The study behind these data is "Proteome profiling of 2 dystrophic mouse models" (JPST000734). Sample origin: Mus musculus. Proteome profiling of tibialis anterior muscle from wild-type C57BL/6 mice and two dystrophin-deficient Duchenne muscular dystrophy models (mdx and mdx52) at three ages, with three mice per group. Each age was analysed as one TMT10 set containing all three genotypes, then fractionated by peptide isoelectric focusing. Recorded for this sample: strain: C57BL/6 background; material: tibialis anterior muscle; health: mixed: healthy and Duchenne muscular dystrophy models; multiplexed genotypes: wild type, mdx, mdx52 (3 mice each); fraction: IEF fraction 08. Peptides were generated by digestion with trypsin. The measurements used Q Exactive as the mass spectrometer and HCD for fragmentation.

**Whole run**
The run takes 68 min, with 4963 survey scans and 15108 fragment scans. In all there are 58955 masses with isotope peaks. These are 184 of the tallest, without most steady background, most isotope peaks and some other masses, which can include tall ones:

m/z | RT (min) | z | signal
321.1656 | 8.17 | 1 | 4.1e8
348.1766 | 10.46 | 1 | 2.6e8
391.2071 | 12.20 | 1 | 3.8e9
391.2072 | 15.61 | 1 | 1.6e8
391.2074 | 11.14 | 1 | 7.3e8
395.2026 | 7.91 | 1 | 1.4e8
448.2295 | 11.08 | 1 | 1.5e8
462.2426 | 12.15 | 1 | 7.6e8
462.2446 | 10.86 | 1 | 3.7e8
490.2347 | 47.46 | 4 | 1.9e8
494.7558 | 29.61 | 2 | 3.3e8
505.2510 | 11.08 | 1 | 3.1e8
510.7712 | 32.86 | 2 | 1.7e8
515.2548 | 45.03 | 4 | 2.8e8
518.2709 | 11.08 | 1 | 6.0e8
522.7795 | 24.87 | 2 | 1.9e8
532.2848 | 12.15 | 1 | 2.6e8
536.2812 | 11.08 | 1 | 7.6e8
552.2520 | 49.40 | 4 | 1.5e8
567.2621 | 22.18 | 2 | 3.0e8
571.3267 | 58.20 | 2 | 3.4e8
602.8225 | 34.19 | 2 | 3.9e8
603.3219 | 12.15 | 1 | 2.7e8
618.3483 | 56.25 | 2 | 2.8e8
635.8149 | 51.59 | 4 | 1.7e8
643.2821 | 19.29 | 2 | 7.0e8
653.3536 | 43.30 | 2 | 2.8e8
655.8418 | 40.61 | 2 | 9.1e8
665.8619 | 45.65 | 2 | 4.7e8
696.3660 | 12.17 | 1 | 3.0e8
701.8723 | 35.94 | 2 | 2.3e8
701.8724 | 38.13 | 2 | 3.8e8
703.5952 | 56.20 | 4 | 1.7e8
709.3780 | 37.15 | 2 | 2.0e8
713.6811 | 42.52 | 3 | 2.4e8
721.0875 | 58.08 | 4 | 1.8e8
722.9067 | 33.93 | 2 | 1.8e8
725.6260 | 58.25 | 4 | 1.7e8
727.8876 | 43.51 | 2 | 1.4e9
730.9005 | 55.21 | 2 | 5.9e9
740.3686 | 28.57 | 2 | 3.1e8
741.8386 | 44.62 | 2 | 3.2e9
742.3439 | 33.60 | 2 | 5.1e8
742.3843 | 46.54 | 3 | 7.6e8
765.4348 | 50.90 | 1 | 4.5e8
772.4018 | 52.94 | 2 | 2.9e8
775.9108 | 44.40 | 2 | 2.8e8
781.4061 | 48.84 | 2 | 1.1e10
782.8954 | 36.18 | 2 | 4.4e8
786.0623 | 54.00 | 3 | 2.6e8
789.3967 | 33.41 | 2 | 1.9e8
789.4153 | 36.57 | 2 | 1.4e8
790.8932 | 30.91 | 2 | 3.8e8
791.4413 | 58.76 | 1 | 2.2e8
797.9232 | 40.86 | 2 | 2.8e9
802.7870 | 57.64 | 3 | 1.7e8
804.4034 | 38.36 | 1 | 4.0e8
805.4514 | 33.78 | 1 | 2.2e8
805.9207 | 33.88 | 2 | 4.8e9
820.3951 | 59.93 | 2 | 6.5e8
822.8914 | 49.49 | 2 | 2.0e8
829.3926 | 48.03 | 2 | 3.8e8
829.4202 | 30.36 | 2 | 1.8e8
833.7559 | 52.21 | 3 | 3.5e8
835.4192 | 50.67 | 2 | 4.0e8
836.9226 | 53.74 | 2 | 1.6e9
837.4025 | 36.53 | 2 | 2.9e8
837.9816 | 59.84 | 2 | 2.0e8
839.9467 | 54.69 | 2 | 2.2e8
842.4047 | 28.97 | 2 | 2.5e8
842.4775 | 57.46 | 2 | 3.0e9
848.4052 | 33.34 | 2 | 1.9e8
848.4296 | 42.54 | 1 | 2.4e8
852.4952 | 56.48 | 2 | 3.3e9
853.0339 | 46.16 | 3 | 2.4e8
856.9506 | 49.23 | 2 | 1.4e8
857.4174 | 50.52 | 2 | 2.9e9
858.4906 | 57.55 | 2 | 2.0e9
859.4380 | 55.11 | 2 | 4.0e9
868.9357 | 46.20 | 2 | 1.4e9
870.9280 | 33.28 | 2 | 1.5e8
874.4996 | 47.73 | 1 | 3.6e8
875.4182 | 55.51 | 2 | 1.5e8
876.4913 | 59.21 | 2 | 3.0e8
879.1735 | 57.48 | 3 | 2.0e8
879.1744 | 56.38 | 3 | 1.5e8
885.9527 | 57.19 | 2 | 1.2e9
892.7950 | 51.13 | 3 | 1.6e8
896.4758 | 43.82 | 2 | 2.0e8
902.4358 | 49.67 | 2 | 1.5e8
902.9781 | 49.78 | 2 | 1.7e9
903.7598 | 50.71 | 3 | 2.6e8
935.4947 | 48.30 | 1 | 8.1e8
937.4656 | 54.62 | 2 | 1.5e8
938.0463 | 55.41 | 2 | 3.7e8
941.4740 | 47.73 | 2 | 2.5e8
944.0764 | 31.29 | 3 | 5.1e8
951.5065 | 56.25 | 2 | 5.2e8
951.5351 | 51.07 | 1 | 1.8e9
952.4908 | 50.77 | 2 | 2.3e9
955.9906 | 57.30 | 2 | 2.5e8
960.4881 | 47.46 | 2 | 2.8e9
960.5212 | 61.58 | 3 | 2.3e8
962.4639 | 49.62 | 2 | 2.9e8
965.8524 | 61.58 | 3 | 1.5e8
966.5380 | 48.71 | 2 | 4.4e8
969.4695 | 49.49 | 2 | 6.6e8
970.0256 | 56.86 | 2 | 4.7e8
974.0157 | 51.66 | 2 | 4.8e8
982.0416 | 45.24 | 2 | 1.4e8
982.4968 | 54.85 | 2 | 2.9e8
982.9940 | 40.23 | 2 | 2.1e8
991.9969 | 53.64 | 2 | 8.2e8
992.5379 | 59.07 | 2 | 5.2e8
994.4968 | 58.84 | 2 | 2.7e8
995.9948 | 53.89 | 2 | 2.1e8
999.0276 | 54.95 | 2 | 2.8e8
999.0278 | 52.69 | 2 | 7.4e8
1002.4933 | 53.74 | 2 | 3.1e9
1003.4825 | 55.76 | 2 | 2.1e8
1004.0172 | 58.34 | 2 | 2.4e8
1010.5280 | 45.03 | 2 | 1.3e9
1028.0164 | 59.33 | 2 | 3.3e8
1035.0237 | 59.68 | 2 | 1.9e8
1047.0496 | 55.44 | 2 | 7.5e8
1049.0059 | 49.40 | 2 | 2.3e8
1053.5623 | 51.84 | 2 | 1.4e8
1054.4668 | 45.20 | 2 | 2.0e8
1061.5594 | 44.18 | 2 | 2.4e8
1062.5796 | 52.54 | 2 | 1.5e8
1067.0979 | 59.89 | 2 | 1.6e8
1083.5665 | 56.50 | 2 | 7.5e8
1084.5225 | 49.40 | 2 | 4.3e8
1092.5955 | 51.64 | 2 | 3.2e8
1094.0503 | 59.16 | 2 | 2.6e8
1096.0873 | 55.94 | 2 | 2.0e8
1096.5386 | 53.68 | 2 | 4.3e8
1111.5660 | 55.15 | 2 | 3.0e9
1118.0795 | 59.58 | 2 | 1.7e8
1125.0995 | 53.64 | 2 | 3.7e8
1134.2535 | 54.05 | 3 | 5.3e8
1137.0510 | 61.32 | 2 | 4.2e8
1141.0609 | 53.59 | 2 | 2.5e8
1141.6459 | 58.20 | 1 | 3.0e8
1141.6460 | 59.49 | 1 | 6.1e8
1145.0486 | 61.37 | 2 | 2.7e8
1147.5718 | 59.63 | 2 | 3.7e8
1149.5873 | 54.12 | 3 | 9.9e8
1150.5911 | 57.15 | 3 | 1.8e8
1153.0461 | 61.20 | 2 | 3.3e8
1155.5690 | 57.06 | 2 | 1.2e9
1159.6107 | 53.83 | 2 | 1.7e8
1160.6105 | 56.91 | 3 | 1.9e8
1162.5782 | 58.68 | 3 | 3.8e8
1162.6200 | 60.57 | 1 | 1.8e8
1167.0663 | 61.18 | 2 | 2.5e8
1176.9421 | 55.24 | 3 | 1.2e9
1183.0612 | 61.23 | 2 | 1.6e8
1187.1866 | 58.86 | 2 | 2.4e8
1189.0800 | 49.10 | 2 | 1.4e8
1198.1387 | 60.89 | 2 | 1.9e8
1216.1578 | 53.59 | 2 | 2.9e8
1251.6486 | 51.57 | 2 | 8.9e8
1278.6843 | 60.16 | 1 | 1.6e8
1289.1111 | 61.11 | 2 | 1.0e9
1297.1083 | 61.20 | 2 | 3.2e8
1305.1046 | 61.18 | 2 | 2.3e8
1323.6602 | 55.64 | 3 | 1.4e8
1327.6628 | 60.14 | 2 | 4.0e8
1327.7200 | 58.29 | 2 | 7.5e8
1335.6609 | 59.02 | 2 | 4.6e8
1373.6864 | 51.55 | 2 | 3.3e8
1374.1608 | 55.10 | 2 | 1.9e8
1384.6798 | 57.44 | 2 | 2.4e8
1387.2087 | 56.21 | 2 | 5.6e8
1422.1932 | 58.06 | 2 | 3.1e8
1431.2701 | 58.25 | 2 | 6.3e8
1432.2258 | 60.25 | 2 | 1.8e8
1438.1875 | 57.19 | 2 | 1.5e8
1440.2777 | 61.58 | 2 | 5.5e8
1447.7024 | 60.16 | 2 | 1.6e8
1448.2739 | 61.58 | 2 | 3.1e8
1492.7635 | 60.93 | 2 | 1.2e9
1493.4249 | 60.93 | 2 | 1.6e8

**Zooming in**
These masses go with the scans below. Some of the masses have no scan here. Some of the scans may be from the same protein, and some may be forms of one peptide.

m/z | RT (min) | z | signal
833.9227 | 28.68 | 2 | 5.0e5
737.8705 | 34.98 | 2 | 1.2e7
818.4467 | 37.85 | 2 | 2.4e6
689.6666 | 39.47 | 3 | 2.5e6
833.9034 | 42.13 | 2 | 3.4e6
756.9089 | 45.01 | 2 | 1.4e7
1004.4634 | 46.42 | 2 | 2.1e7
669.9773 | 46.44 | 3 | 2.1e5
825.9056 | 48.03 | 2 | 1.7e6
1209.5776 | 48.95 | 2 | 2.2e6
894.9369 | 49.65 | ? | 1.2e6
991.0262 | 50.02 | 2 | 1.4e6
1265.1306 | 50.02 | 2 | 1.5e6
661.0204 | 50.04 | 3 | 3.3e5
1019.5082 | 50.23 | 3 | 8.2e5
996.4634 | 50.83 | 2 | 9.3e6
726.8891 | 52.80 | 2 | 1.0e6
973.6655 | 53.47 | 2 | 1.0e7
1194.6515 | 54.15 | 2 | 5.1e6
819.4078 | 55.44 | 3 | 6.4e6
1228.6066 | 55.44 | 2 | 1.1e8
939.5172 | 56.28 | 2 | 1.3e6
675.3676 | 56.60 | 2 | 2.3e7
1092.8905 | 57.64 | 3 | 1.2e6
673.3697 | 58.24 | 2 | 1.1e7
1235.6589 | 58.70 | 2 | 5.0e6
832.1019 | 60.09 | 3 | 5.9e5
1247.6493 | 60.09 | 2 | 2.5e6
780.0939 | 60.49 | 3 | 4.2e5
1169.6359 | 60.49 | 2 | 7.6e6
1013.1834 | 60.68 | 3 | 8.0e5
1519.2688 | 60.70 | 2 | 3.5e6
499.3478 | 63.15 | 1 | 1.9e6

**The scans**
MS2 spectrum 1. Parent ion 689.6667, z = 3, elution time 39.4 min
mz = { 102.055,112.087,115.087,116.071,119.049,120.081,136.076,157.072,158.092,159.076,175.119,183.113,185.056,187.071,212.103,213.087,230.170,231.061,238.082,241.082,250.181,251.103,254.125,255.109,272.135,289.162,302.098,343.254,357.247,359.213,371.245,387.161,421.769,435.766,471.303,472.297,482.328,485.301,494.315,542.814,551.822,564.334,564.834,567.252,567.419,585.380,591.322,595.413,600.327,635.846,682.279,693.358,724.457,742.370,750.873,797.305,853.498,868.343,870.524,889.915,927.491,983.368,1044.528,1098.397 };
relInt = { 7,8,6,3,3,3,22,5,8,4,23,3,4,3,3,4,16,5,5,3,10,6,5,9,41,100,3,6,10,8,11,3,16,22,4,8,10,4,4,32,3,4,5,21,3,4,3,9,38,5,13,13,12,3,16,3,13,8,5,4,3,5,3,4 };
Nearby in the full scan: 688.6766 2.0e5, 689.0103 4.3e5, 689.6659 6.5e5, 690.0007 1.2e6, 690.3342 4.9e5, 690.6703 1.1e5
Candidates, best first:
1) (tmt)-IRLEEVDDADDYDNR: 0.99
Fragment assignments: 102.055 -> immonium E; 112.087 -> immonium R-NH3; 136.076 -> immonium Y; 158.092 -> y1-NH3; 159.076 -> internal DA-CO; 175.119 -> y1; 187.071 -> internal DA; 230.170 -> whole tag; 231.061 -> internal DD; 250.181 -> b2^2; 272.135 -> y2-NH3; 289.162 -> y2; 302.098 -> internal DDA; 343.254 -> b1; 371.245 -> b4^2; 387.161 -> y3-NH3; 435.766 -> b5^2; 482.328 -> b2-NH3; 485.301 -> b6^2; 542.814 -> b7^2; 567.252 -> y4; 591.322 -> b8-H2O^2; 595.413 -> b3-NH3; 600.327 -> b8^2; 635.846 -> b9^2; 682.279 -> y5; 693.358 -> b10^2; 724.457 -> b4-NH3; 750.873 -> b11^2; 797.305 -> y6; 853.498 -> b5-NH3; 868.343 -> y7; 870.524 -> b5; 889.915 -> b13^2; 983.368 -> y8; 1098.397 -> y9

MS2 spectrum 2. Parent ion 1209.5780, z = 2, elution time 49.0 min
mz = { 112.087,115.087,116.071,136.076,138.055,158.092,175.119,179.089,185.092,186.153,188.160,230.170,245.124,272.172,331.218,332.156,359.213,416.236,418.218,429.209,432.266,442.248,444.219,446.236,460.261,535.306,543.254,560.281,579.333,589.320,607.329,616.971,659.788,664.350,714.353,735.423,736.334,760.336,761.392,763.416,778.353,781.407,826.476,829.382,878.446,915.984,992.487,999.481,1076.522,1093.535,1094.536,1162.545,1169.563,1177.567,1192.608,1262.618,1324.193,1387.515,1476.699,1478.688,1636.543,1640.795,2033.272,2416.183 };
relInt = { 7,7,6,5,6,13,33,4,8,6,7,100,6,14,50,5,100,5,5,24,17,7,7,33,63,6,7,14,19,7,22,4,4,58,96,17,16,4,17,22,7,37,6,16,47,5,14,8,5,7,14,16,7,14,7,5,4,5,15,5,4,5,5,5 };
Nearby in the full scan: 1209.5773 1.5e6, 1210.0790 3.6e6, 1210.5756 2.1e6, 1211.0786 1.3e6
Candidates, best first:
1) (tmt)-ETFGVN(deam)NTVYGIDAM(ox)NPSSR: 0.98
Fragment assignments: 112.087 -> immonium R-NH3; 136.076 -> immonium Y; 158.092 -> y1-NH3; 175.119 -> y1; 185.092 -> internal PS; 230.170 -> whole tag; 245.124 -> y2-NH3; 331.218 -> a1; 332.156 -> y3-NH3; 359.213 -> b1; 429.209 -> y4-NH3; 432.266 -> a2; 442.248 -> b2-H2O; 446.236 -> y4; 460.261 -> b2; 543.254 -> y5-NH3; 560.281 -> y5; 579.333 -> a3; 589.320 -> b3-H2O; 607.329 -> b3; 664.350 -> b4; 714.353 -> y7-CH4SO; 735.423 -> a5; 760.336 -> y7-H2O; 763.416 -> b5; 778.353 -> y7; 829.382 -> y8-CH4SO; 878.446 -> b6; 992.487 -> b7; 999.481 -> y10-CH4SO; 1093.535 -> b8; 1162.545 -> y11-CH4SO; 1192.608 -> b9; 1476.699 -> y14-CH4SO; 1640.795 -> b13

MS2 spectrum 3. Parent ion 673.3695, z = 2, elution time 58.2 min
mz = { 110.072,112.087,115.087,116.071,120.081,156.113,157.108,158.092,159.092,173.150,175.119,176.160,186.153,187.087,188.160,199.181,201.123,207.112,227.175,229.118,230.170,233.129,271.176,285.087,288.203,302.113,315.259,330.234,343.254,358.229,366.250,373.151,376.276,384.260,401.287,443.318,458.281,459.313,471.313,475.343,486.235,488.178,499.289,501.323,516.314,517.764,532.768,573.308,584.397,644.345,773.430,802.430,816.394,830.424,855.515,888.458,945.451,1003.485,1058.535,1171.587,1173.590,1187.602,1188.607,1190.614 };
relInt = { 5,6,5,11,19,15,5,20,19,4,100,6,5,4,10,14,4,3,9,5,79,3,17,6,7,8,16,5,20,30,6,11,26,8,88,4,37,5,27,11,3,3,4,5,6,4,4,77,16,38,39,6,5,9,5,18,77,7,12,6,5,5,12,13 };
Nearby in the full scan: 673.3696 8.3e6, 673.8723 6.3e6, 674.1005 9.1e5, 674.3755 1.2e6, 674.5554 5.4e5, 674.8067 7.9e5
Candidates, best first:
1) (tmt)-LDDAWDLLR: 0.99
Fragment assignments: 112.087 -> immonium R-NH3; 157.108 -> y1-H2O; 158.092 -> y1-NH3; 159.092 -> immonium W; 175.119 -> y1; 199.181 -> internal LL-CO; 201.123 -> internal DL-CO; 227.175 -> internal LL; 229.118 -> internal DL; 230.170 -> whole tag; 271.176 -> y2-NH3; 288.203 -> y2; 302.113 -> internal WD; 315.259 -> a1; 343.254 -> b1; 373.151 -> internal DAW; 384.260 -> y3-NH3; 401.287 -> y3; 458.281 -> b2; 486.235 -> internal AWDL; 488.178 -> internal DDAW; 499.289 -> y4-NH3; 516.314 -> y4; 573.308 -> b3; 644.345 -> b4; 773.430 -> y6; 802.430 -> a5; 830.424 -> b5; 888.458 -> y7; 945.451 -> b6; 1003.485 -> y8; 1058.535 -> b7

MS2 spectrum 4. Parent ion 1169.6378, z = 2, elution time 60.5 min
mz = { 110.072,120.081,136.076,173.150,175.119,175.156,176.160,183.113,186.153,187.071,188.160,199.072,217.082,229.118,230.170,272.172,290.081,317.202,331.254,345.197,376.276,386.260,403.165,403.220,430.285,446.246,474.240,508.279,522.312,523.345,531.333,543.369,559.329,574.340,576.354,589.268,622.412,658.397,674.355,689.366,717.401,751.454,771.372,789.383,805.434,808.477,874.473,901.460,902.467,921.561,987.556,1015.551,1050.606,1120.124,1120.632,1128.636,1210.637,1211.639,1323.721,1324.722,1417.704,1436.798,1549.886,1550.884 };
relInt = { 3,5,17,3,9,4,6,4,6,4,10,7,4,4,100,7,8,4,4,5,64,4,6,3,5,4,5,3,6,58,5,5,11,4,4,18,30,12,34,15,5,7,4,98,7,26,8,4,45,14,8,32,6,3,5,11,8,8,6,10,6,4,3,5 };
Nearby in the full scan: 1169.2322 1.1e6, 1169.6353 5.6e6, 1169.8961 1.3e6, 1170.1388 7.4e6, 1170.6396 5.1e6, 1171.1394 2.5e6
Candidates, best first:
1) (tmt)-TK(succ)DDIIIC(cam)EIGEVFK(tmt): 0.90
Fragment assignments: 120.081 -> immonium F; 187.071 -> internal GE; 229.118 -> internal DI; 230.170 -> whole tag; 290.081 -> internal C(cam)E; 376.276 -> y1; 403.165 -> internal IC(cam)E; 523.345 -> y2; 531.333 -> a2; 559.329 -> b2; 622.412 -> y3; 674.355 -> b3; 751.454 -> y4; 771.372 -> b4-H2O; 789.383 -> b4; 808.477 -> y5; 874.473 -> a5; 902.467 -> b5; 921.561 -> y6; 987.556 -> a6; 1015.551 -> b6; 1050.606 -> y7; 1128.636 -> b7; 1210.637 -> y8; 1211.639 -> y8+i; 1323.721 -> y9; 1417.704 -> b9; 1436.798 -> y10; 1549.886 -> y11; 1550.884 -> y11+i

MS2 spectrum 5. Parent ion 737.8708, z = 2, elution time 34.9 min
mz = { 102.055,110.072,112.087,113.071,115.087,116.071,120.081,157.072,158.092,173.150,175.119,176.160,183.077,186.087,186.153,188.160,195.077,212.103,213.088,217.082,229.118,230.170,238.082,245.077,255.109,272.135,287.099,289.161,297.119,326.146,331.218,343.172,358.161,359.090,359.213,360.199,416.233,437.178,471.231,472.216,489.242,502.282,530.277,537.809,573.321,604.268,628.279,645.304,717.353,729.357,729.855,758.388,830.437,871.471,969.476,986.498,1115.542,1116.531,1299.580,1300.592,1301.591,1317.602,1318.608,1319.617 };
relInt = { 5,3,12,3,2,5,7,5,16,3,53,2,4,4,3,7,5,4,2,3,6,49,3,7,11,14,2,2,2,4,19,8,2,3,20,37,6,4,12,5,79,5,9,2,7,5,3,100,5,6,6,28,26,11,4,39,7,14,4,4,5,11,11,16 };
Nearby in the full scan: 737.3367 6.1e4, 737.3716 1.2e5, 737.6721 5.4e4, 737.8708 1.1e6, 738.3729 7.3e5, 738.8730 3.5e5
Candidates, best first:
1) (tmt)-EGNDILDEANR: 0.99
Fragment assignments: 102.055 -> immonium E; 112.087 -> immonium R-NH3; 158.092 -> y1-NH3; 175.119 -> y1; 186.087 -> internal AN; 217.082 -> internal DE-CO; 229.118 -> internal DI; 230.170 -> whole tag; 245.077 -> internal DE; 272.135 -> y2-NH3; 287.099 -> internal GND; 289.161 -> y2; 331.218 -> a1; 343.172 -> y3-NH3; 358.161 -> internal LDE; 359.213 -> b1; 360.199 -> y3; 416.233 -> b2; 471.231 -> y4-H2O; 472.216 -> y4-NH3; 489.242 -> y4; 502.282 -> a3; 530.277 -> b3; 604.268 -> y5; 628.279 -> b4-NH3; 645.304 -> b4; 717.353 -> y6; 729.357 -> prec-NH3^2; 729.855 -> prec-NH3^2+i; 758.388 -> b5; 830.437 -> y7; 871.471 -> b6; 969.476 -> b7-NH3; 986.498 -> b7; 1115.542 -> b8; 1116.531 -> y10

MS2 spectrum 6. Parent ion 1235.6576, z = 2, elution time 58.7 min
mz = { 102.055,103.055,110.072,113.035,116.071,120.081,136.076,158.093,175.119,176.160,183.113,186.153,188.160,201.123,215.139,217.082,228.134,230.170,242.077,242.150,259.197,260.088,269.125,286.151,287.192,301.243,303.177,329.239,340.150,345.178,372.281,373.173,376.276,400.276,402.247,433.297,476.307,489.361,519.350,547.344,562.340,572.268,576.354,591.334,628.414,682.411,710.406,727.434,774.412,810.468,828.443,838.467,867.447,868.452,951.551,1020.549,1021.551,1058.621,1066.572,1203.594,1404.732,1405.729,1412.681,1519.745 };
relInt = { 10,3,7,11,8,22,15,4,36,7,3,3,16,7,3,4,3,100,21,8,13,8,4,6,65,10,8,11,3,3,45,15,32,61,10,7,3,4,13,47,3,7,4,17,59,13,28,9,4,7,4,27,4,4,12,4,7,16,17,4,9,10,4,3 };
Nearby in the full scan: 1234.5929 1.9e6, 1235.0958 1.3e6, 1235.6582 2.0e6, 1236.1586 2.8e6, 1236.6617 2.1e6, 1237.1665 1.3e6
Candidates, best first:
1) (tmt)-GIFYQIDSGSDLTTDLIVQR: 0.99
Fragment assignments: 120.081 -> immonium F; 136.076 -> immonium Y; 158.093 -> y1-NH3; 175.119 -> y1; 215.139 -> internal LT; 217.082 -> internal TD; 228.134 -> internal VQ; 230.170 -> whole tag; 242.077 -> internal DSG-H2O; 242.150 -> internal QI; 259.197 -> a1; 260.088 -> internal DSG; 286.151 -> y2-NH3; 287.192 -> b1; 303.177 -> y2; 372.281 -> a2; 373.173 -> internal IDSG; 400.276 -> b2; 402.247 -> y3; 519.350 -> a3; 547.344 -> b3; 628.414 -> y5; 682.411 -> a4; 710.406 -> b4; 810.468 -> a5; 838.467 -> b5; 951.551 -> b6; 1058.621 -> y9; 1066.572 -> b7; 1404.732 -> y13; 1405.729 -> y13+i; 1412.681 -> b11

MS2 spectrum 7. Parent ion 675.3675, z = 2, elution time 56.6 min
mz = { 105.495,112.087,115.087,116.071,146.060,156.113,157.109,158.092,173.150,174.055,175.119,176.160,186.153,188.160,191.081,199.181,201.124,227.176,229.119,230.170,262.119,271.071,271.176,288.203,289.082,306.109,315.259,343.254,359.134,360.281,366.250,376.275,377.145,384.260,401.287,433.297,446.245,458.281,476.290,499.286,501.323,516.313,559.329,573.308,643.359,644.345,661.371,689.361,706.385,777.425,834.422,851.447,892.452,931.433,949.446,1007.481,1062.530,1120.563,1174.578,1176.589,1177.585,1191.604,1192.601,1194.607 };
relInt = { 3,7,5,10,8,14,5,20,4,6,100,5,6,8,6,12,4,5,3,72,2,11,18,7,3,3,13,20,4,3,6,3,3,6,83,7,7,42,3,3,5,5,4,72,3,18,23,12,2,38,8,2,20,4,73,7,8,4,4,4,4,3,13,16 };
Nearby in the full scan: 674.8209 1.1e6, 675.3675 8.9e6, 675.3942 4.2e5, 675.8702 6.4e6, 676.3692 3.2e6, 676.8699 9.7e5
Relative to scan 3, the neutral mass is about 4.00 Da heavier. Recurring here: that scan's b1, b2, b3, b4, y1, y2, y3 and y4. Moved by the same mass: scan 3's b5 to 834.422, b6 to 949.446, b7 to 1062.530, y6 to 777.425, y7 to 892.452.
Candidates, best first:
1) (tmt)-LDDAW(kyn)DLLR: 0.90
Fragment assignments: 112.087 -> immonium R-NH3; 157.109 -> y1-H2O; 158.092 -> y1-NH3; 175.119 -> y1; 199.181 -> internal LL-CO; 201.124 -> internal DL-CO; 227.176 -> internal LL; 229.119 -> internal DL; 230.170 -> whole tag; 262.119 -> internal AW(kyn); 271.176 -> y2-NH3; 288.203 -> y2; 306.109 -> internal W(kyn)D; 315.259 -> a1; 343.254 -> b1; 377.145 -> internal DAW(kyn); 384.260 -> y3-NH3; 401.287 -> y3; 458.281 -> b2; 499.286 -> y4-NH3; 516.313 -> y4; 573.308 -> b3; 644.345 -> b4; 689.361 -> y5-NH3; 706.385 -> y5; 777.425 -> y6; 834.422 -> b5; 892.452 -> y7; 931.433 -> b6-H2O; 949.446 -> b6; 1007.481 -> y8; 1062.530 -> b7

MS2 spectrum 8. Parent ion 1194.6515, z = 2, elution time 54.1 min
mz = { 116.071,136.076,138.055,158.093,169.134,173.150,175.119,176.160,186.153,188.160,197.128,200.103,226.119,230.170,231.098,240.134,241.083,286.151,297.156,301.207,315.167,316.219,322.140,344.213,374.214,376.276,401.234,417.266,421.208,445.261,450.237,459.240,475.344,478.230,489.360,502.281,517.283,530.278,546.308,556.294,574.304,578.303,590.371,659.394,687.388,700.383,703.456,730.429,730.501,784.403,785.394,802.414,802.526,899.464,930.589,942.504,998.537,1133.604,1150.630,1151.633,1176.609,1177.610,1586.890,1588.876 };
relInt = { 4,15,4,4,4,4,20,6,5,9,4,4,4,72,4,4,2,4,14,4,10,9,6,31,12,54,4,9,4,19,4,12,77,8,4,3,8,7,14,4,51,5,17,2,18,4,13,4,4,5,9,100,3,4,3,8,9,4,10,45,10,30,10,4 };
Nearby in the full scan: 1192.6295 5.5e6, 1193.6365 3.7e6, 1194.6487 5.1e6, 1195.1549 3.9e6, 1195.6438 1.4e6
Candidates, best first:
1) (tmt)-NTELDPVTTEEQVLDVK(tmt): 0.99
Fragment assignments: 169.134 -> internal PV-CO; 197.128 -> internal PV; 230.170 -> whole tag; 231.098 -> internal TE; 316.219 -> a1; 344.213 -> b1; 376.276 -> y1; 417.266 -> a2; 445.261 -> b2; 475.344 -> y2; 546.308 -> a3; 556.294 -> b3-H2O; 574.304 -> b3; 590.371 -> y3; 659.394 -> a4; 687.388 -> b4; 703.456 -> y4; 784.403 -> b5-H2O; 785.394 -> b5-NH3; 802.414 -> b5; 802.526 -> y5; 899.464 -> b6; 930.589 -> y6; 998.537 -> b7; 1586.890 -> y12

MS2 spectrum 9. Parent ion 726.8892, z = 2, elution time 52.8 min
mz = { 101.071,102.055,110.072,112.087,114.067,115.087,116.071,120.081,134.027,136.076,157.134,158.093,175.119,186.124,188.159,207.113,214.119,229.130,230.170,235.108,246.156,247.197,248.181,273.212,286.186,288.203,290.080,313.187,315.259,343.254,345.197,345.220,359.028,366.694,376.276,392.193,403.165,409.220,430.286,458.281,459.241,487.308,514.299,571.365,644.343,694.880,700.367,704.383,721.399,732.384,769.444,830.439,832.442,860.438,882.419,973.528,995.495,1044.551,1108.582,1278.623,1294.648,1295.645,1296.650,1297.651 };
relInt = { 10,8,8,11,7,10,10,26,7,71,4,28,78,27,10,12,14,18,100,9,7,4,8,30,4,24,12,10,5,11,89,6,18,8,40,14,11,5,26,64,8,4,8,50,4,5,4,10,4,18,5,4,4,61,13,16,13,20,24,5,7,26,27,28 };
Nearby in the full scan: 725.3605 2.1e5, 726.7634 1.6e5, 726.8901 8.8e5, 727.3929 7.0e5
Candidates, best first:
1) (tmt)-DIIC(cam)Q(deam)IAYAR: 0.98
Fragment assignments: 112.087 -> immonium R-NH3; 136.076 -> immonium Y; 158.093 -> y1-NH3; 175.119 -> y1; 207.113 -> internal AY-CO; 229.130 -> y2-NH3; 230.170 -> whole tag; 235.108 -> internal AY; 246.156 -> y2; 290.080 -> internal C(cam)Q(deam); 345.197 -> b1; 392.193 -> y3-NH3; 403.165 -> internal IC(cam)Q(deam); 409.220 -> y3; 430.286 -> a2; 458.281 -> b2; 571.365 -> b3; 832.442 -> a5; 860.438 -> b5; 882.419 -> y7; 973.528 -> b6; 995.495 -> y8; 1044.551 -> b7; 1108.582 -> y9

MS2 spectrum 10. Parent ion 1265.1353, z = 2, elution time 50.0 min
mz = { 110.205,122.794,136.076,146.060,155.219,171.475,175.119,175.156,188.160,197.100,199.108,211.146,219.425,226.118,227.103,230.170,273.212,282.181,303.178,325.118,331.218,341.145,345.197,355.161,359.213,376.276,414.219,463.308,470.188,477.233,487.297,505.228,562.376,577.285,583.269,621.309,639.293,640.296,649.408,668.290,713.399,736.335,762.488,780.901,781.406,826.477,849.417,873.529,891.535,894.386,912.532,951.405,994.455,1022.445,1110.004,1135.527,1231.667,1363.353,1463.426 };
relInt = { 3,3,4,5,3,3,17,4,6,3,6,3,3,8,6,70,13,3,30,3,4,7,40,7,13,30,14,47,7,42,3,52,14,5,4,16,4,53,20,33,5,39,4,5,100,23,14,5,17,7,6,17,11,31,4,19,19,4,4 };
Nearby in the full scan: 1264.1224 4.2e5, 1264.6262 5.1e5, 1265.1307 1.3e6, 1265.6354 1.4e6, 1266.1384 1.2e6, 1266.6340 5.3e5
Candidates, best first:
1) (tmt)-DC(cam)YPEGAIYPQDELSVSK(tmt): 0.99
Fragment assignments: 136.076 -> immonium Y; 199.108 -> internal PE-CO; 226.118 -> internal PQ; 227.103 -> internal PE; 230.170 -> whole tag; 341.145 -> internal PQD; 345.197 -> b1; 355.161 -> internal PEGA; 376.276 -> y1; 463.308 -> y2; 470.188 -> internal PQDE; 477.233 -> a2; 505.228 -> b2; 562.376 -> y3; 583.269 -> internal PQDEL; 640.296 -> a3; 649.408 -> y4; 668.290 -> b3; 762.488 -> y5; 873.529 -> y6-H2O; 891.535 -> y6; 894.386 -> b5; 951.405 -> b6; 994.455 -> a7; 1022.445 -> b7; 1135.527 -> b8; 1231.667 -> y9

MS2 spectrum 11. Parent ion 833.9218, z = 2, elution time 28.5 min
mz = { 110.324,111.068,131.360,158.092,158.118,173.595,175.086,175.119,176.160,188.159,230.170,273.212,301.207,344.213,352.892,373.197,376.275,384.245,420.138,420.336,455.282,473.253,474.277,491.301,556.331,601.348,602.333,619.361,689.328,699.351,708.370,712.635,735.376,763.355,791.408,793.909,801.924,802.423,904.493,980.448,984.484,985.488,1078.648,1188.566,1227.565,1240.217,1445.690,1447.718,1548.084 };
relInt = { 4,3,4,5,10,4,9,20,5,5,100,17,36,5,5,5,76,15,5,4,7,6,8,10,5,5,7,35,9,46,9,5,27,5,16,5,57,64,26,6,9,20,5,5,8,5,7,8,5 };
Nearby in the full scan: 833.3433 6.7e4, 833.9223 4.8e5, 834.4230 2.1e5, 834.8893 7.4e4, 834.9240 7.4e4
Candidates, best first:
1) (tmt)-AM(ox)AEDLGDQDK(tmt): 0.99
Fragment assignments: 230.170 -> whole tag; 273.212 -> a1; 301.207 -> b1; 376.275 -> y1; 384.245 -> b2-CH4SO; 455.282 -> b3-CH4SO; 474.277 -> y2-NH3; 491.301 -> y2; 601.348 -> y3-H2O; 602.333 -> y3-NH3; 619.361 -> y3; 699.351 -> b5-CH4SO; 763.355 -> b5; 791.408 -> y5; 801.924 -> prec-CH4SO^2; 802.423 -> prec-CH4SO^2+i; 904.493 -> y6; 984.484 -> b8-CH4SO; 1227.565 -> b10-CH4SO

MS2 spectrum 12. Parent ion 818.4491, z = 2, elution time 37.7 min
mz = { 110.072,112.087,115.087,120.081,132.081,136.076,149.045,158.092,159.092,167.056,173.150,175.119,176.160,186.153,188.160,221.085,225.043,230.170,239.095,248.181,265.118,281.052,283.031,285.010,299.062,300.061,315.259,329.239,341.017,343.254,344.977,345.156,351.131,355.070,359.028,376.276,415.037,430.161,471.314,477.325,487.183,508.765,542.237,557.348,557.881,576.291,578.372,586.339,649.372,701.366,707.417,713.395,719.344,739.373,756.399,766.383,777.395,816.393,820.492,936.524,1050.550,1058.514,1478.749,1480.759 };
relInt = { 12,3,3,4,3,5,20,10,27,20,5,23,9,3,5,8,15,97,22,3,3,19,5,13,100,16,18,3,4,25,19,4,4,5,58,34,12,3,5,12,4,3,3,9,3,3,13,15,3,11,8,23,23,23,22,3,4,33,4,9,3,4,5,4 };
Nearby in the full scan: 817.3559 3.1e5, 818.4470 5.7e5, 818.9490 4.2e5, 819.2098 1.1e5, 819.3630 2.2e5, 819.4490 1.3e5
Candidates, best first:
1) (tmt)-LQDDDIETTK(tmt): 0.99
Fragment assignments: 230.170 -> whole tag; 315.259 -> a1; 343.254 -> b1; 376.276 -> y1; 471.314 -> b2; 477.325 -> y2; 578.372 -> y3; 586.339 -> b3; 701.366 -> b4; 707.417 -> y4; 816.393 -> b5; 820.492 -> y5; 1050.550 -> y7; 1058.514 -> b7

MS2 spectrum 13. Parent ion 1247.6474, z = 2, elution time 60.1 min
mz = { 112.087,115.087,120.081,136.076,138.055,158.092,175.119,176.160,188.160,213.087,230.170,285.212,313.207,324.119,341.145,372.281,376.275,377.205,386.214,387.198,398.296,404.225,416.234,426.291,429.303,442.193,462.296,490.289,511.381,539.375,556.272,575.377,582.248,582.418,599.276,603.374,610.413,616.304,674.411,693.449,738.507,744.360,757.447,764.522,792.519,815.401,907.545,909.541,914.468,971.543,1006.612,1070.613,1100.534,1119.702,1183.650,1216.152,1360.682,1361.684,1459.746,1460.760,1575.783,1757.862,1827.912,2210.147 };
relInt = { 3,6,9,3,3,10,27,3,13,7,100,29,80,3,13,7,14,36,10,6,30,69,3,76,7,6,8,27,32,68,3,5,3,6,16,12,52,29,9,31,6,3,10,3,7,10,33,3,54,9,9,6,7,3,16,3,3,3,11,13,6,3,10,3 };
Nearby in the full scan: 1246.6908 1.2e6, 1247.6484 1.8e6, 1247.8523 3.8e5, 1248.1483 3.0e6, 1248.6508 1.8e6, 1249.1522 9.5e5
Candidates, best first:
1) (tmt)-M(ox)LIAM(ox)VDVIFADVAQPDQTR: 0.99
Fragment assignments: 112.087 -> immonium R-NH3; 120.081 -> immonium F; 158.092 -> y1-NH3; 175.119 -> y1; 230.170 -> whole tag; 341.145 -> internal QPD; 377.205 -> b1; 386.214 -> y3-H2O; 387.198 -> y3-NH3; 404.225 -> y3; 426.291 -> b2-CH4SO; 442.193 -> internal PDQT; 462.296 -> a2; 490.289 -> b2; 539.375 -> b3-CH4SO; 575.377 -> a3; 599.276 -> y5-NH3; 603.374 -> b3; 610.413 -> b4-CH4SO; 616.304 -> y5; 674.411 -> b4; 744.360 -> y6; 757.447 -> b5-CH4SO; 815.401 -> y7; 914.468 -> y8; 971.543 -> b7-CH4SO; 1070.613 -> b8-CH4SO; 1100.534 -> y10; 1360.682 -> y12; 1361.684 -> y12+i; 1459.746 -> y13; 1460.760 -> y13+i; 1827.912 -> y17-CH4SO

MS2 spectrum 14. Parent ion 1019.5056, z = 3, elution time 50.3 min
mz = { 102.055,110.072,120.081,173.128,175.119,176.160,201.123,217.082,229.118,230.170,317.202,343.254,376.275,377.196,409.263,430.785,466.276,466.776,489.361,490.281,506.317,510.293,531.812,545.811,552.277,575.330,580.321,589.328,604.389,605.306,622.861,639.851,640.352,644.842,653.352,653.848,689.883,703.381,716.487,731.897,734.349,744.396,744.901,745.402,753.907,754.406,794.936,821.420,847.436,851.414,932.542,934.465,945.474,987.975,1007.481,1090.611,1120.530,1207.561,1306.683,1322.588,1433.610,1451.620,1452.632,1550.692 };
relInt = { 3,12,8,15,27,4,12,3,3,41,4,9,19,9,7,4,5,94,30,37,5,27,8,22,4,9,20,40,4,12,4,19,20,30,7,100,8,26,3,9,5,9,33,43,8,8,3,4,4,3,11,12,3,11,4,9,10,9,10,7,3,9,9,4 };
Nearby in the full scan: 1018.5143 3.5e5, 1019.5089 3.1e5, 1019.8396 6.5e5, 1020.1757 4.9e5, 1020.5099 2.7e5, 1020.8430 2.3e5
Candidates, best first:
1) (tmt)-K(tmt)TEDSASEVTVEDSGESLEDLMAR: 0.99
Fragment assignments: 102.055 -> immonium E; 173.128 -> internal VT-CO; 175.119 -> y1; 201.123 -> internal VT; 217.082 -> internal SE; 229.118 -> internal EV; 230.170 -> whole tag; 377.196 -> y3; 409.263 -> b3^2; 466.776 -> b4^2; 490.281 -> y4; 510.293 -> b5^2; 545.811 -> b6^2; 580.321 -> b7-H2O^2; 589.328 -> b7^2; 605.306 -> y5; 644.842 -> b8-H2O^2; 653.848 -> b8^2; 703.381 -> b9^2; 734.349 -> y6; 744.901 -> b10-H2O^2; 745.402 -> b10-H2O^2+i; 753.907 -> b10^2; 754.406 -> b10^2+i; 847.436 -> y7; 932.542 -> b4; 934.465 -> y8; 1090.611 -> b6; 1120.530 -> y10; 1207.561 -> y11; 1306.683 -> b8; 1322.588 -> y12; 1433.610 -> y13-H2O; 1451.620 -> y13; 1452.632 -> y13+i; 1550.692 -> y14

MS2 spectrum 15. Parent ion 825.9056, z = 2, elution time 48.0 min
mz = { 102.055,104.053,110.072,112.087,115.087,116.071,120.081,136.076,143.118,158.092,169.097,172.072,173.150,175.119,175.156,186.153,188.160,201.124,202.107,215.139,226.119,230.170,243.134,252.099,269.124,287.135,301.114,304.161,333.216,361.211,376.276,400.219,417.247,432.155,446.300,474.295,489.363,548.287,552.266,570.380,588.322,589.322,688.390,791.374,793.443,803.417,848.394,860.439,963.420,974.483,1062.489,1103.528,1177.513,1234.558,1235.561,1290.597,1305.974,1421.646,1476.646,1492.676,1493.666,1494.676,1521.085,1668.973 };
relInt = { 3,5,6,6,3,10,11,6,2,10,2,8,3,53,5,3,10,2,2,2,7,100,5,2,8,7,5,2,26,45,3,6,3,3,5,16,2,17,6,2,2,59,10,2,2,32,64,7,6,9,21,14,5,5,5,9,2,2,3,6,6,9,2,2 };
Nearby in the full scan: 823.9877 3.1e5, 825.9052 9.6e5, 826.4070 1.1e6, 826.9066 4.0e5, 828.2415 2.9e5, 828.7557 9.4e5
Candidates, best first:
1) (tmt)-MLDVDGNEMIER: 0.99
Fragment assignments: 102.055 -> immonium E; 104.053 -> immonium M; 112.087 -> immonium R-NH3; 158.092 -> y1-NH3; 172.072 -> internal GN; 175.119 -> y1; 215.139 -> internal IE-CO; 230.170 -> whole tag; 243.134 -> internal IE; 287.135 -> y2-NH3; 301.114 -> internal GNE; 304.161 -> y2; 333.216 -> a1; 361.211 -> b1; 400.219 -> y3-NH3; 417.247 -> y3; 432.155 -> internal GNEM; 446.300 -> a2; 474.295 -> b2; 548.287 -> y4; 589.322 -> b3; 688.390 -> b4; 791.374 -> y6; 803.417 -> b5; 848.394 -> y7; 860.439 -> b6; 963.420 -> y8; 974.483 -> b7; 1062.489 -> y9; 1103.528 -> b8; 1177.513 -> y10; 1234.558 -> b9; 1235.561 -> b9+i; 1290.597 -> y11

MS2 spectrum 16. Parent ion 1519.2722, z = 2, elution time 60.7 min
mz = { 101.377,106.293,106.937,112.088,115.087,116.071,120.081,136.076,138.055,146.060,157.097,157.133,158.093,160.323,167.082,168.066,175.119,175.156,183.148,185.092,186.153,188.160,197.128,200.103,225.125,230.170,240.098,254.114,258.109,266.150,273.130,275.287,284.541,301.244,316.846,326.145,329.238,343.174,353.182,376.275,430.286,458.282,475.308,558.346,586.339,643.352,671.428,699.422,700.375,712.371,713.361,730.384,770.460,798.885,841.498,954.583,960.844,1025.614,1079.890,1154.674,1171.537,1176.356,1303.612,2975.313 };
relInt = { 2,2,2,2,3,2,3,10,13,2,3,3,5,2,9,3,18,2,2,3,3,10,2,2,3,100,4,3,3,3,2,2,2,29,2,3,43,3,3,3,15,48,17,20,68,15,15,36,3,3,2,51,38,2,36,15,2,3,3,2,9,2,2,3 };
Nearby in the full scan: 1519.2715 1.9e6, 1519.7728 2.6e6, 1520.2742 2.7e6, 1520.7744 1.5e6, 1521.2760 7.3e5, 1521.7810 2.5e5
Candidates, best first:
1) (tmt)-VEQIAAIAQELNELDYYDSPSVNAR: 0.99
Fragment assignments: 112.088 -> immonium R-NH3; 136.076 -> immonium Y; 157.097 -> internal SP-CO; 158.093 -> y1-NH3; 167.082 -> internal SP-H2O; 175.119 -> y1; 185.092 -> internal SP; 200.103 -> internal AQ; 230.170 -> whole tag; 240.098 -> internal EQ-H2O; 258.109 -> internal EQ; 301.244 -> a1; 329.238 -> b1; 343.174 -> y3-NH3; 430.286 -> a2; 458.282 -> b2; 558.346 -> a3; 586.339 -> b3; 643.352 -> y6; 671.428 -> a4; 699.422 -> b4; 712.371 -> y7-H2O; 713.361 -> y7-NH3; 730.384 -> y7; 770.460 -> b5; 841.498 -> b6; 954.583 -> b7; 1025.614 -> b8; 1171.537 -> y10

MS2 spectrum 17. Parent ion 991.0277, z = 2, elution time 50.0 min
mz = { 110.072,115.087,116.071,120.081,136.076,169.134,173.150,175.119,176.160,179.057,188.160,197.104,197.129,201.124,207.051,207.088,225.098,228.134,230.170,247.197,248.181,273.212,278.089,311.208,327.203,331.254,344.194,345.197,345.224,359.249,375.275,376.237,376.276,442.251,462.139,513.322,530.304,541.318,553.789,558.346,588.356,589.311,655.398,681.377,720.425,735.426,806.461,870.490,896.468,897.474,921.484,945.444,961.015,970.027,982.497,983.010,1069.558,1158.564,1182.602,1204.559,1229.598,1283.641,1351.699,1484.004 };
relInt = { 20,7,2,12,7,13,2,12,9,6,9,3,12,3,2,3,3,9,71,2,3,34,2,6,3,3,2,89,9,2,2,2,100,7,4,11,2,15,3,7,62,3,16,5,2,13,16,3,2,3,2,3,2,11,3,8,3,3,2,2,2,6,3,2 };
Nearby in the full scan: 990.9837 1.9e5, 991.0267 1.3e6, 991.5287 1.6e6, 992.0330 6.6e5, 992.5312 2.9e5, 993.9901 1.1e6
Candidates, best first:
1) (tmt)-DPVRTN(deam)FDAFPDK(tmt): 0.90
Fragment assignments: 120.081 -> immonium F; 169.134 -> internal PV-CO; 197.129 -> internal PV; 230.170 -> whole tag; 345.197 -> b1; 359.249 -> y1-NH3; 376.276 -> y1; 442.251 -> b2; 513.322 -> a3; 541.318 -> b3; 588.356 -> y3; 735.426 -> y4; 806.461 -> y5; 896.468 -> b6-NH3; 921.484 -> y6; 1158.564 -> b8-NH3; 1229.598 -> b9-NH3

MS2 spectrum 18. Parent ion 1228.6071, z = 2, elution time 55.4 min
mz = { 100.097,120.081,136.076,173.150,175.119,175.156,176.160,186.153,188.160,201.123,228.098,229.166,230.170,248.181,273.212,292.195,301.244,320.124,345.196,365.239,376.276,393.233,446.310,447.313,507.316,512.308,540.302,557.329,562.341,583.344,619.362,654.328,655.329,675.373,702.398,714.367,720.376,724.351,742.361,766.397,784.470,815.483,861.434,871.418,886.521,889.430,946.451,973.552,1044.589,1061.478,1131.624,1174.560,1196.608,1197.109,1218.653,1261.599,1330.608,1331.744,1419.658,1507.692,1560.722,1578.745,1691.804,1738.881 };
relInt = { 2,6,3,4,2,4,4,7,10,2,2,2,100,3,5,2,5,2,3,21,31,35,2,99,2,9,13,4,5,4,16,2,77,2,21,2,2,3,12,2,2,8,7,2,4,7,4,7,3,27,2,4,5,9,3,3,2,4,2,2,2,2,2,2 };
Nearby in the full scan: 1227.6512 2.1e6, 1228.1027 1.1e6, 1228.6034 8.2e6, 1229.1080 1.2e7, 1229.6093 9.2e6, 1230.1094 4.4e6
Candidates, best first:
1) (tmt)-YFDSFGDLSSASAIM(ox)GN(deam)AK(tmt): 0.99
Fragment assignments: 120.081 -> immonium F; 136.076 -> immonium Y; 201.123 -> internal LS; 230.170 -> whole tag; 320.124 -> internal FGD; 365.239 -> a1; 376.276 -> y1; 393.233 -> b1; 447.313 -> y2; 512.308 -> a2; 540.302 -> b2; 562.341 -> y3; 619.362 -> y4; 655.329 -> b3; 702.398 -> y5-CH4SO; 714.367 -> a4; 724.351 -> b4-H2O; 742.361 -> b4; 766.397 -> y5; 815.483 -> y6-CH4SO; 861.434 -> a5; 871.418 -> b5-H2O; 886.521 -> y7-CH4SO; 889.430 -> b5; 946.451 -> b6; 973.552 -> y8-CH4SO; 1044.589 -> y9-CH4SO; 1061.478 -> b7; 1131.624 -> y10-CH4SO; 1174.560 -> b8; 1196.608 -> prec-CH4SO^2; 1197.109 -> prec-CH4SO^2+i; 1218.653 -> y11-CH4SO; 1261.599 -> b9; 1330.608 -> b10-H2O; 1331.744 -> y12-CH4SO; 1419.658 -> b11

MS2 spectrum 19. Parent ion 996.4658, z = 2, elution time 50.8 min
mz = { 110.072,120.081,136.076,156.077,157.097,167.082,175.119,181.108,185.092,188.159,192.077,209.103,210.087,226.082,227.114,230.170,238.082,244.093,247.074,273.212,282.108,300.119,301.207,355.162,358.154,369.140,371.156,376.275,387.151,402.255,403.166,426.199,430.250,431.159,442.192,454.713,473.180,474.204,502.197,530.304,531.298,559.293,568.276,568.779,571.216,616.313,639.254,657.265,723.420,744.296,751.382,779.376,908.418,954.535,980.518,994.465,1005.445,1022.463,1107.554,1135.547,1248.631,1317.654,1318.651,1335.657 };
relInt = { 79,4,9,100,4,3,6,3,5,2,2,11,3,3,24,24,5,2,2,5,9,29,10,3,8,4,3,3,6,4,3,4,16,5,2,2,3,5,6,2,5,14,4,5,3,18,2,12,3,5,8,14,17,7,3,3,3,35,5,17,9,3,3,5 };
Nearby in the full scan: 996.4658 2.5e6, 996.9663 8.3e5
Candidates, best first:
1) (tmt)-AEEGYENLLSPSDMAH: 0.99
Fragment assignments: 110.072 -> immonium H; 136.076 -> immonium Y; 156.077 -> y1; 157.097 -> internal SP-CO; 167.082 -> internal SP-H2O; 185.092 -> internal SP; 209.103 -> y2-H2O; 226.082 -> internal EN-H2O; 227.114 -> y2; 230.170 -> whole tag; 244.093 -> internal EN; 247.074 -> internal DM; 273.212 -> a1; 282.108 -> internal PSD-H2O; 300.119 -> internal PSD; 301.207 -> b1; 358.154 -> y3; 387.151 -> internal SPSD; 402.255 -> a2; 430.250 -> b2; 431.159 -> internal PSDM; 473.180 -> y4; 502.197 -> internal PSDMA; 531.298 -> a3; 559.293 -> b3; 616.313 -> b4; 639.254 -> y6-H2O; 657.265 -> y6; 744.296 -> y7; 751.382 -> a5; 779.376 -> b5; 908.418 -> b6; 994.465 -> a7; 1022.463 -> b7; 1107.554 -> a8; 1135.547 -> b8; 1248.631 -> b9; 1317.654 -> b10-H2O; 1318.651 -> b10-H2O+i; 1335.657 -> b10

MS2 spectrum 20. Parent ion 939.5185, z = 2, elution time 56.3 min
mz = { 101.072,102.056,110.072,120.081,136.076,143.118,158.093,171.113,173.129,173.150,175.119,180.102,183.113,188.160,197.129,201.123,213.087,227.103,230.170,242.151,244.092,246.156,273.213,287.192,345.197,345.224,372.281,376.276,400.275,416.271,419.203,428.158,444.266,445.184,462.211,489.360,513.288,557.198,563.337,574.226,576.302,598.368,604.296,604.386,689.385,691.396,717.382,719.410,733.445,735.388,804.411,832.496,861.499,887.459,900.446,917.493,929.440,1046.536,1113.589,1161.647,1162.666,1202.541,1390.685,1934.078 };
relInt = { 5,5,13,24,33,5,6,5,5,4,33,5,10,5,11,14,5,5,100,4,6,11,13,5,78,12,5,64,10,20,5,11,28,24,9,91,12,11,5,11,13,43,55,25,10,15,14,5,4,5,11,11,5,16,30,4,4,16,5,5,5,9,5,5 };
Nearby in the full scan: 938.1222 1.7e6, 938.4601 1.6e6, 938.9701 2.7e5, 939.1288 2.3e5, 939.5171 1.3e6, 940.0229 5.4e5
Candidates, best first:
1) (tmt)-DVC(cam)ISLEIDDLK(tmt): 0.99
Fragment assignments: 102.056 -> immonium E; 173.129 -> internal IS-CO; 183.113 -> internal IS-H2O; 201.123 -> internal IS; 230.170 -> whole tag; 345.197 -> b1; 376.276 -> y1; 416.271 -> a2; 444.266 -> b2; 489.360 -> y2; 576.302 -> a3; 604.296 -> b3; 604.386 -> y3; 689.385 -> a4; 717.382 -> b4; 719.410 -> y4; 804.411 -> b5; 832.496 -> y5; 917.493 -> b6; 1046.536 -> b7; 1161.647 -> y8

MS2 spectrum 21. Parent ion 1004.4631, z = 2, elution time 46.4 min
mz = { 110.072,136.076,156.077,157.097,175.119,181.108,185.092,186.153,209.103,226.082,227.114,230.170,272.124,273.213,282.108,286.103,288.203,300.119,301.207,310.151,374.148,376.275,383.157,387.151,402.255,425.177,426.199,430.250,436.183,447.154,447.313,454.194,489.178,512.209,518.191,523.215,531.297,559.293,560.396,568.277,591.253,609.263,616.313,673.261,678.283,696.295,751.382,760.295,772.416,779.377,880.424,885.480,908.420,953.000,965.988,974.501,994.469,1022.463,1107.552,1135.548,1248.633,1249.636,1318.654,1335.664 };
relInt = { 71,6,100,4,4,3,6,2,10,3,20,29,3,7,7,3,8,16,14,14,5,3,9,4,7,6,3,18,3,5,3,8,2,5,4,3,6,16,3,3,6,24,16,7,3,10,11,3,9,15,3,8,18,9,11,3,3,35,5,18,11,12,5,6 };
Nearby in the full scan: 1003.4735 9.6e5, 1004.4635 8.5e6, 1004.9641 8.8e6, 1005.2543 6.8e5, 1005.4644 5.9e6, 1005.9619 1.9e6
Against scan 19, the neutral mass is about 15.99 Da heavier. Recurring here: that scan's b5, b6, b7, b8, b9, b10, y1 and y2. Shifted by that mass: that scan's y3 to 374.148, y4 to 489.178, y6 to 673.261, y7 to 760.295.
Candidates, best first:
1) (tmt)-AEEGYENLLSPSDM(ox)AH: 0.99
Fragment assignments: 110.072 -> immonium H; 136.076 -> immonium Y; 156.077 -> y1; 157.097 -> internal SP-CO; 185.092 -> internal SP; 209.103 -> y2-H2O; 227.114 -> y2; 230.170 -> whole tag; 272.124 -> internal SPS; 273.213 -> a1; 282.108 -> internal PSD-H2O; 300.119 -> internal PSD; 301.207 -> b1; 310.151 -> y3-CH4SO; 374.148 -> y3; 387.151 -> internal SPSD; 402.255 -> a2; 425.177 -> y4-CH4SO; 430.250 -> b2; 447.154 -> internal PSDM(ox); 489.178 -> y4; 512.209 -> y5-CH4SO; 518.191 -> internal PSDM(ox)A; 531.297 -> a3; 559.293 -> b3; 609.263 -> y6-CH4SO; 616.313 -> b4; 673.261 -> y6; 696.295 -> y7-CH4SO; 751.382 -> a5; 760.295 -> y7; 779.377 -> b5; 880.424 -> a6; 908.420 -> b6; 994.469 -> a7; 1022.463 -> b7; 1107.552 -> a8; 1135.548 -> b8; 1248.633 -> b9; 1249.636 -> b9+i; 1335.664 -> b10

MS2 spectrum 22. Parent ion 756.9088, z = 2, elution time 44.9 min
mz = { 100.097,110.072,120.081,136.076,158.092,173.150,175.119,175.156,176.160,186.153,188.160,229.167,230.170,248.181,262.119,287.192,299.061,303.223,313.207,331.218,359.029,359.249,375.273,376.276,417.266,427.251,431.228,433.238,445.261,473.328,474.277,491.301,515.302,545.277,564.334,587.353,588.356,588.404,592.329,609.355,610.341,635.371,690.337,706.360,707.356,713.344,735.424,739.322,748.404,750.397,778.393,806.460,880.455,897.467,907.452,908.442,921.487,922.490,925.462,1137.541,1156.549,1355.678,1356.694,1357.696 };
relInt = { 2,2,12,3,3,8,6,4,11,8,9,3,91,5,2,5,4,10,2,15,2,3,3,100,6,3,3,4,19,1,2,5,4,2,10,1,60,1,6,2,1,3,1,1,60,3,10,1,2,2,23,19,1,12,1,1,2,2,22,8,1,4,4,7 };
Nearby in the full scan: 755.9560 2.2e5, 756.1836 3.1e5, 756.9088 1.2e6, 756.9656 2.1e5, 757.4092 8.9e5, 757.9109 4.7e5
Relative to scan 17, this peptide measures about 468.24 Da lighter. Shared peaks include scan 17's y1, y3, y4, y5 and y6.
Candidates, best first:
1) (tmt)-TNFDAFPDK(tmt): 0.99
Fragment assignments: 120.081 -> immonium F; 230.170 -> whole tag; 262.119 -> internal NF; 303.223 -> a1; 331.218 -> b1; 359.249 -> y1-NH3; 376.276 -> y1; 417.266 -> a2; 427.251 -> b2-H2O; 445.261 -> b2; 474.277 -> y2-NH3; 491.301 -> y2; 564.334 -> a3; 588.356 -> y3; 592.329 -> b3; 690.337 -> b4-NH3; 707.356 -> b4; 735.424 -> y4; 750.397 -> a5; 778.393 -> b5; 806.460 -> y5; 897.467 -> a6; 907.452 -> b6-H2O; 908.442 -> b6-NH3; 921.487 -> y6; 922.490 -> y6+i; 925.462 -> b6; 1137.541 -> b8

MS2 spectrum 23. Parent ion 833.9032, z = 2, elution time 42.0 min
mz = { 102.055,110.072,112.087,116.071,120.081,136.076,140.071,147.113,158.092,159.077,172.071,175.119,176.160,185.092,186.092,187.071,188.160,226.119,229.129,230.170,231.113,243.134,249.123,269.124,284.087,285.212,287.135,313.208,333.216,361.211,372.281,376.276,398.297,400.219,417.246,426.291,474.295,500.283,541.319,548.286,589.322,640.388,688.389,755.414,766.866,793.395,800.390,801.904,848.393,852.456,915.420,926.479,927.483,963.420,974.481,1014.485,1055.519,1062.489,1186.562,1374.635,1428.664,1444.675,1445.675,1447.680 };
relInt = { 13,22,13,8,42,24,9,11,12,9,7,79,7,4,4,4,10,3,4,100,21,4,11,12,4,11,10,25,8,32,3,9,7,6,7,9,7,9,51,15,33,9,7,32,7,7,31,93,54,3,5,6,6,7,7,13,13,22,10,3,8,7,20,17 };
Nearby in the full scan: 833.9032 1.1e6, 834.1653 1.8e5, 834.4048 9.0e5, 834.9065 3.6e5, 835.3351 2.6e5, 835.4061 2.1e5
Against scan 15, the neutral mass is about 16.00 Da heavier. Shared peaks include scan 15's b1, b2, b3, b4, b7, y1 and y3.
Candidates, best first:
1) (tmt)-MLDVDGNEM(ox)IER: 0.65
2) (tmt)-M(ox)LDVDGNEMIER: 0.35
Positional isomers that this scan does not fully resolve.
Fragment assignments, taking the likeliest candidate: 102.055 -> immonium E; 112.087 -> immonium R-NH3; 158.092 -> y1-NH3; 175.119 -> y1; 230.170 -> whole tag; 287.135 -> y2-NH3; 333.216 -> a1; 361.211 -> b1; 400.219 -> y3-NH3; 417.246 -> y3; 474.295 -> b2; 500.283 -> y4-CH4SO; 589.322 -> b3; 688.389 -> b4; 800.390 -> y7-CH4SO; 801.904 -> prec-CH4SO^2; 915.420 -> y8-CH4SO; 974.481 -> b7; 1014.485 -> y9-CH4SO; 1186.562 -> b9-CH4SO

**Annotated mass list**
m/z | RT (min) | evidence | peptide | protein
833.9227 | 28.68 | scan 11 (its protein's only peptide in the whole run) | (tmt)-AM(ox)AEDLGDQDK(tmt) | Rtf1 (rests on one peptide)
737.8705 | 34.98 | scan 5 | (tmt)-EGNDILDEANR | Lama2
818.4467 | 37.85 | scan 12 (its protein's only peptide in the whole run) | (tmt)-LQDDDIETTK(tmt) | Nup85 (rests on one peptide)
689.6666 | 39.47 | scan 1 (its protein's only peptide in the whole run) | (tmt)-IRLEEVDDADDYDNR | Capn1 (rests on one peptide)
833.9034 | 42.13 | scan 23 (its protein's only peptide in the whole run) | (tmt)-MLDVDGNEM(ox)IER (site uncertain) | Micu2 (rests on one peptide)
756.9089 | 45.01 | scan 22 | (tmt)-TNFDAFPDK(tmt) | Pygm
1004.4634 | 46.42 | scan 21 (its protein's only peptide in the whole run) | (tmt)-AEEGYENLLSPSDM(ox)AH | Lrpap1 (rests on one peptide)
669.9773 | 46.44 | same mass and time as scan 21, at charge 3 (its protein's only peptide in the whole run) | (tmt)-AEEGYENLLSPSDM(ox)AH | Lrpap1 (rests on one peptide)
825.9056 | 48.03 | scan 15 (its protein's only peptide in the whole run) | (tmt)-MLDVDGNEMIER | Micu2 (rests on one peptide)
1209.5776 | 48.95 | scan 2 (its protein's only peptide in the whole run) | (tmt)-ETFGVN(deam)NTVYGIDAM(ox)NPSSR | Eif3j1 (or a close relative) (rests on one peptide)
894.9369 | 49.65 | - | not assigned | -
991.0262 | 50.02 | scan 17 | (tmt)-DPVRTN(deam)FDAFPDK(tmt) | Pygm
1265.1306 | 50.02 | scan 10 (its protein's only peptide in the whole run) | (tmt)-DC(cam)YPEGAIYPQDELSVSK(tmt) | Lrrc14b (rests on one peptide)
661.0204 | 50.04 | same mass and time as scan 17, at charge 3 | (tmt)-DPVRTN(deam)FDAFPDK(tmt) | Pygm
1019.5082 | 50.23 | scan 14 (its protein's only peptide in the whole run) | (tmt)-K(tmt)TEDSASEVTVEDSGESLEDLMAR | Uba5 (rests on one peptide)
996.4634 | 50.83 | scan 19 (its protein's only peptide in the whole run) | (tmt)-AEEGYENLLSPSDMAH | Lrpap1 (rests on one peptide)
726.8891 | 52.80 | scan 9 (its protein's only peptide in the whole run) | (tmt)-DIIC(cam)Q(deam)IAYAR | Rpl5 (rests on one peptide)
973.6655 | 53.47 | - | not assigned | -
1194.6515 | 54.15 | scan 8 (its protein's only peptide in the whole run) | (tmt)-NTELDPVTTEEQVLDVK(tmt) | Mfn2 (rests on one peptide)
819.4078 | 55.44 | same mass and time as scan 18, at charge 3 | (tmt)-YFDSFGDLSSASAIM(ox)GN(deam)AK(tmt) | Hbb-b1 (or a close relative)
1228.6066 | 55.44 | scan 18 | (tmt)-YFDSFGDLSSASAIM(ox)GN(deam)AK(tmt) | Hbb-b1 (or a close relative)
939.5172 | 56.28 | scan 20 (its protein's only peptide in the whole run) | (tmt)-DVC(cam)ISLEIDDLK(tmt) | Eif3j1 (or a close relative) (rests on one peptide)
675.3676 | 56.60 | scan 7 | (tmt)-LDDAW(kyn)DLLR | Lama2
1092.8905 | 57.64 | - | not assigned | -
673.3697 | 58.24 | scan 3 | (tmt)-LDDAWDLLR | Lama2
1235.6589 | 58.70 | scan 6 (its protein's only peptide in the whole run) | (tmt)-GIFYQIDSGSDLTTDLIVQR | Pcyt2 (rests on one peptide)
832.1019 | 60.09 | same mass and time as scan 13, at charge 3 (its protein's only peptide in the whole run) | (tmt)-M(ox)LIAM(ox)VDVIFADVAQPDQTR | Fbl (rests on one peptide)
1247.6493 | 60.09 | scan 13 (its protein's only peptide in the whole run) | (tmt)-M(ox)LIAM(ox)VDVIFADVAQPDQTR | Fbl (rests on one peptide)
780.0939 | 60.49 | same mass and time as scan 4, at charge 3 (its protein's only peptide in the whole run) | (tmt)-TK(succ)DDIIIC(cam)EIGEVFK(tmt) | Samm50 (rests on one peptide)
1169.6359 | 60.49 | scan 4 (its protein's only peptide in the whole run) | (tmt)-TK(succ)DDIIIC(cam)EIGEVFK(tmt) | Samm50 (rests on one peptide)
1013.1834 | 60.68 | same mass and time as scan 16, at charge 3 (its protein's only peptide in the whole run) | (tmt)-VEQIAAIAQELNELDYYDSPSVNAR | Actn1 (rests on one peptide)
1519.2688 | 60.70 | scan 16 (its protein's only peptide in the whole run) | (tmt)-VEQIAAIAQELNELDYYDSPSVNAR | Actn1 (rests on one peptide)
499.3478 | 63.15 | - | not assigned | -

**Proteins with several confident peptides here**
- Scans 2 and 20: 2 peptides of Eukaryotic translation initiation factor 3 subunit J-A (Eif3j1, Q3UGC7). These scans cover residues 137-156 and 189-200 of its 261 residues. Each could also come from a close relative.
- Scans 3, 5 and 7: 2 peptides of Laminin subunit alpha-2 (Lama2, Q60675). These scans cover residues 1779-1787 and 1830-1840 of its 3118 residues.
- Scans 17 and 22: 2 peptides of Glycogen phosphorylase, muscle form (Pygm, Q9WUB3). These scans cover residues 321-333 of its 842 residues.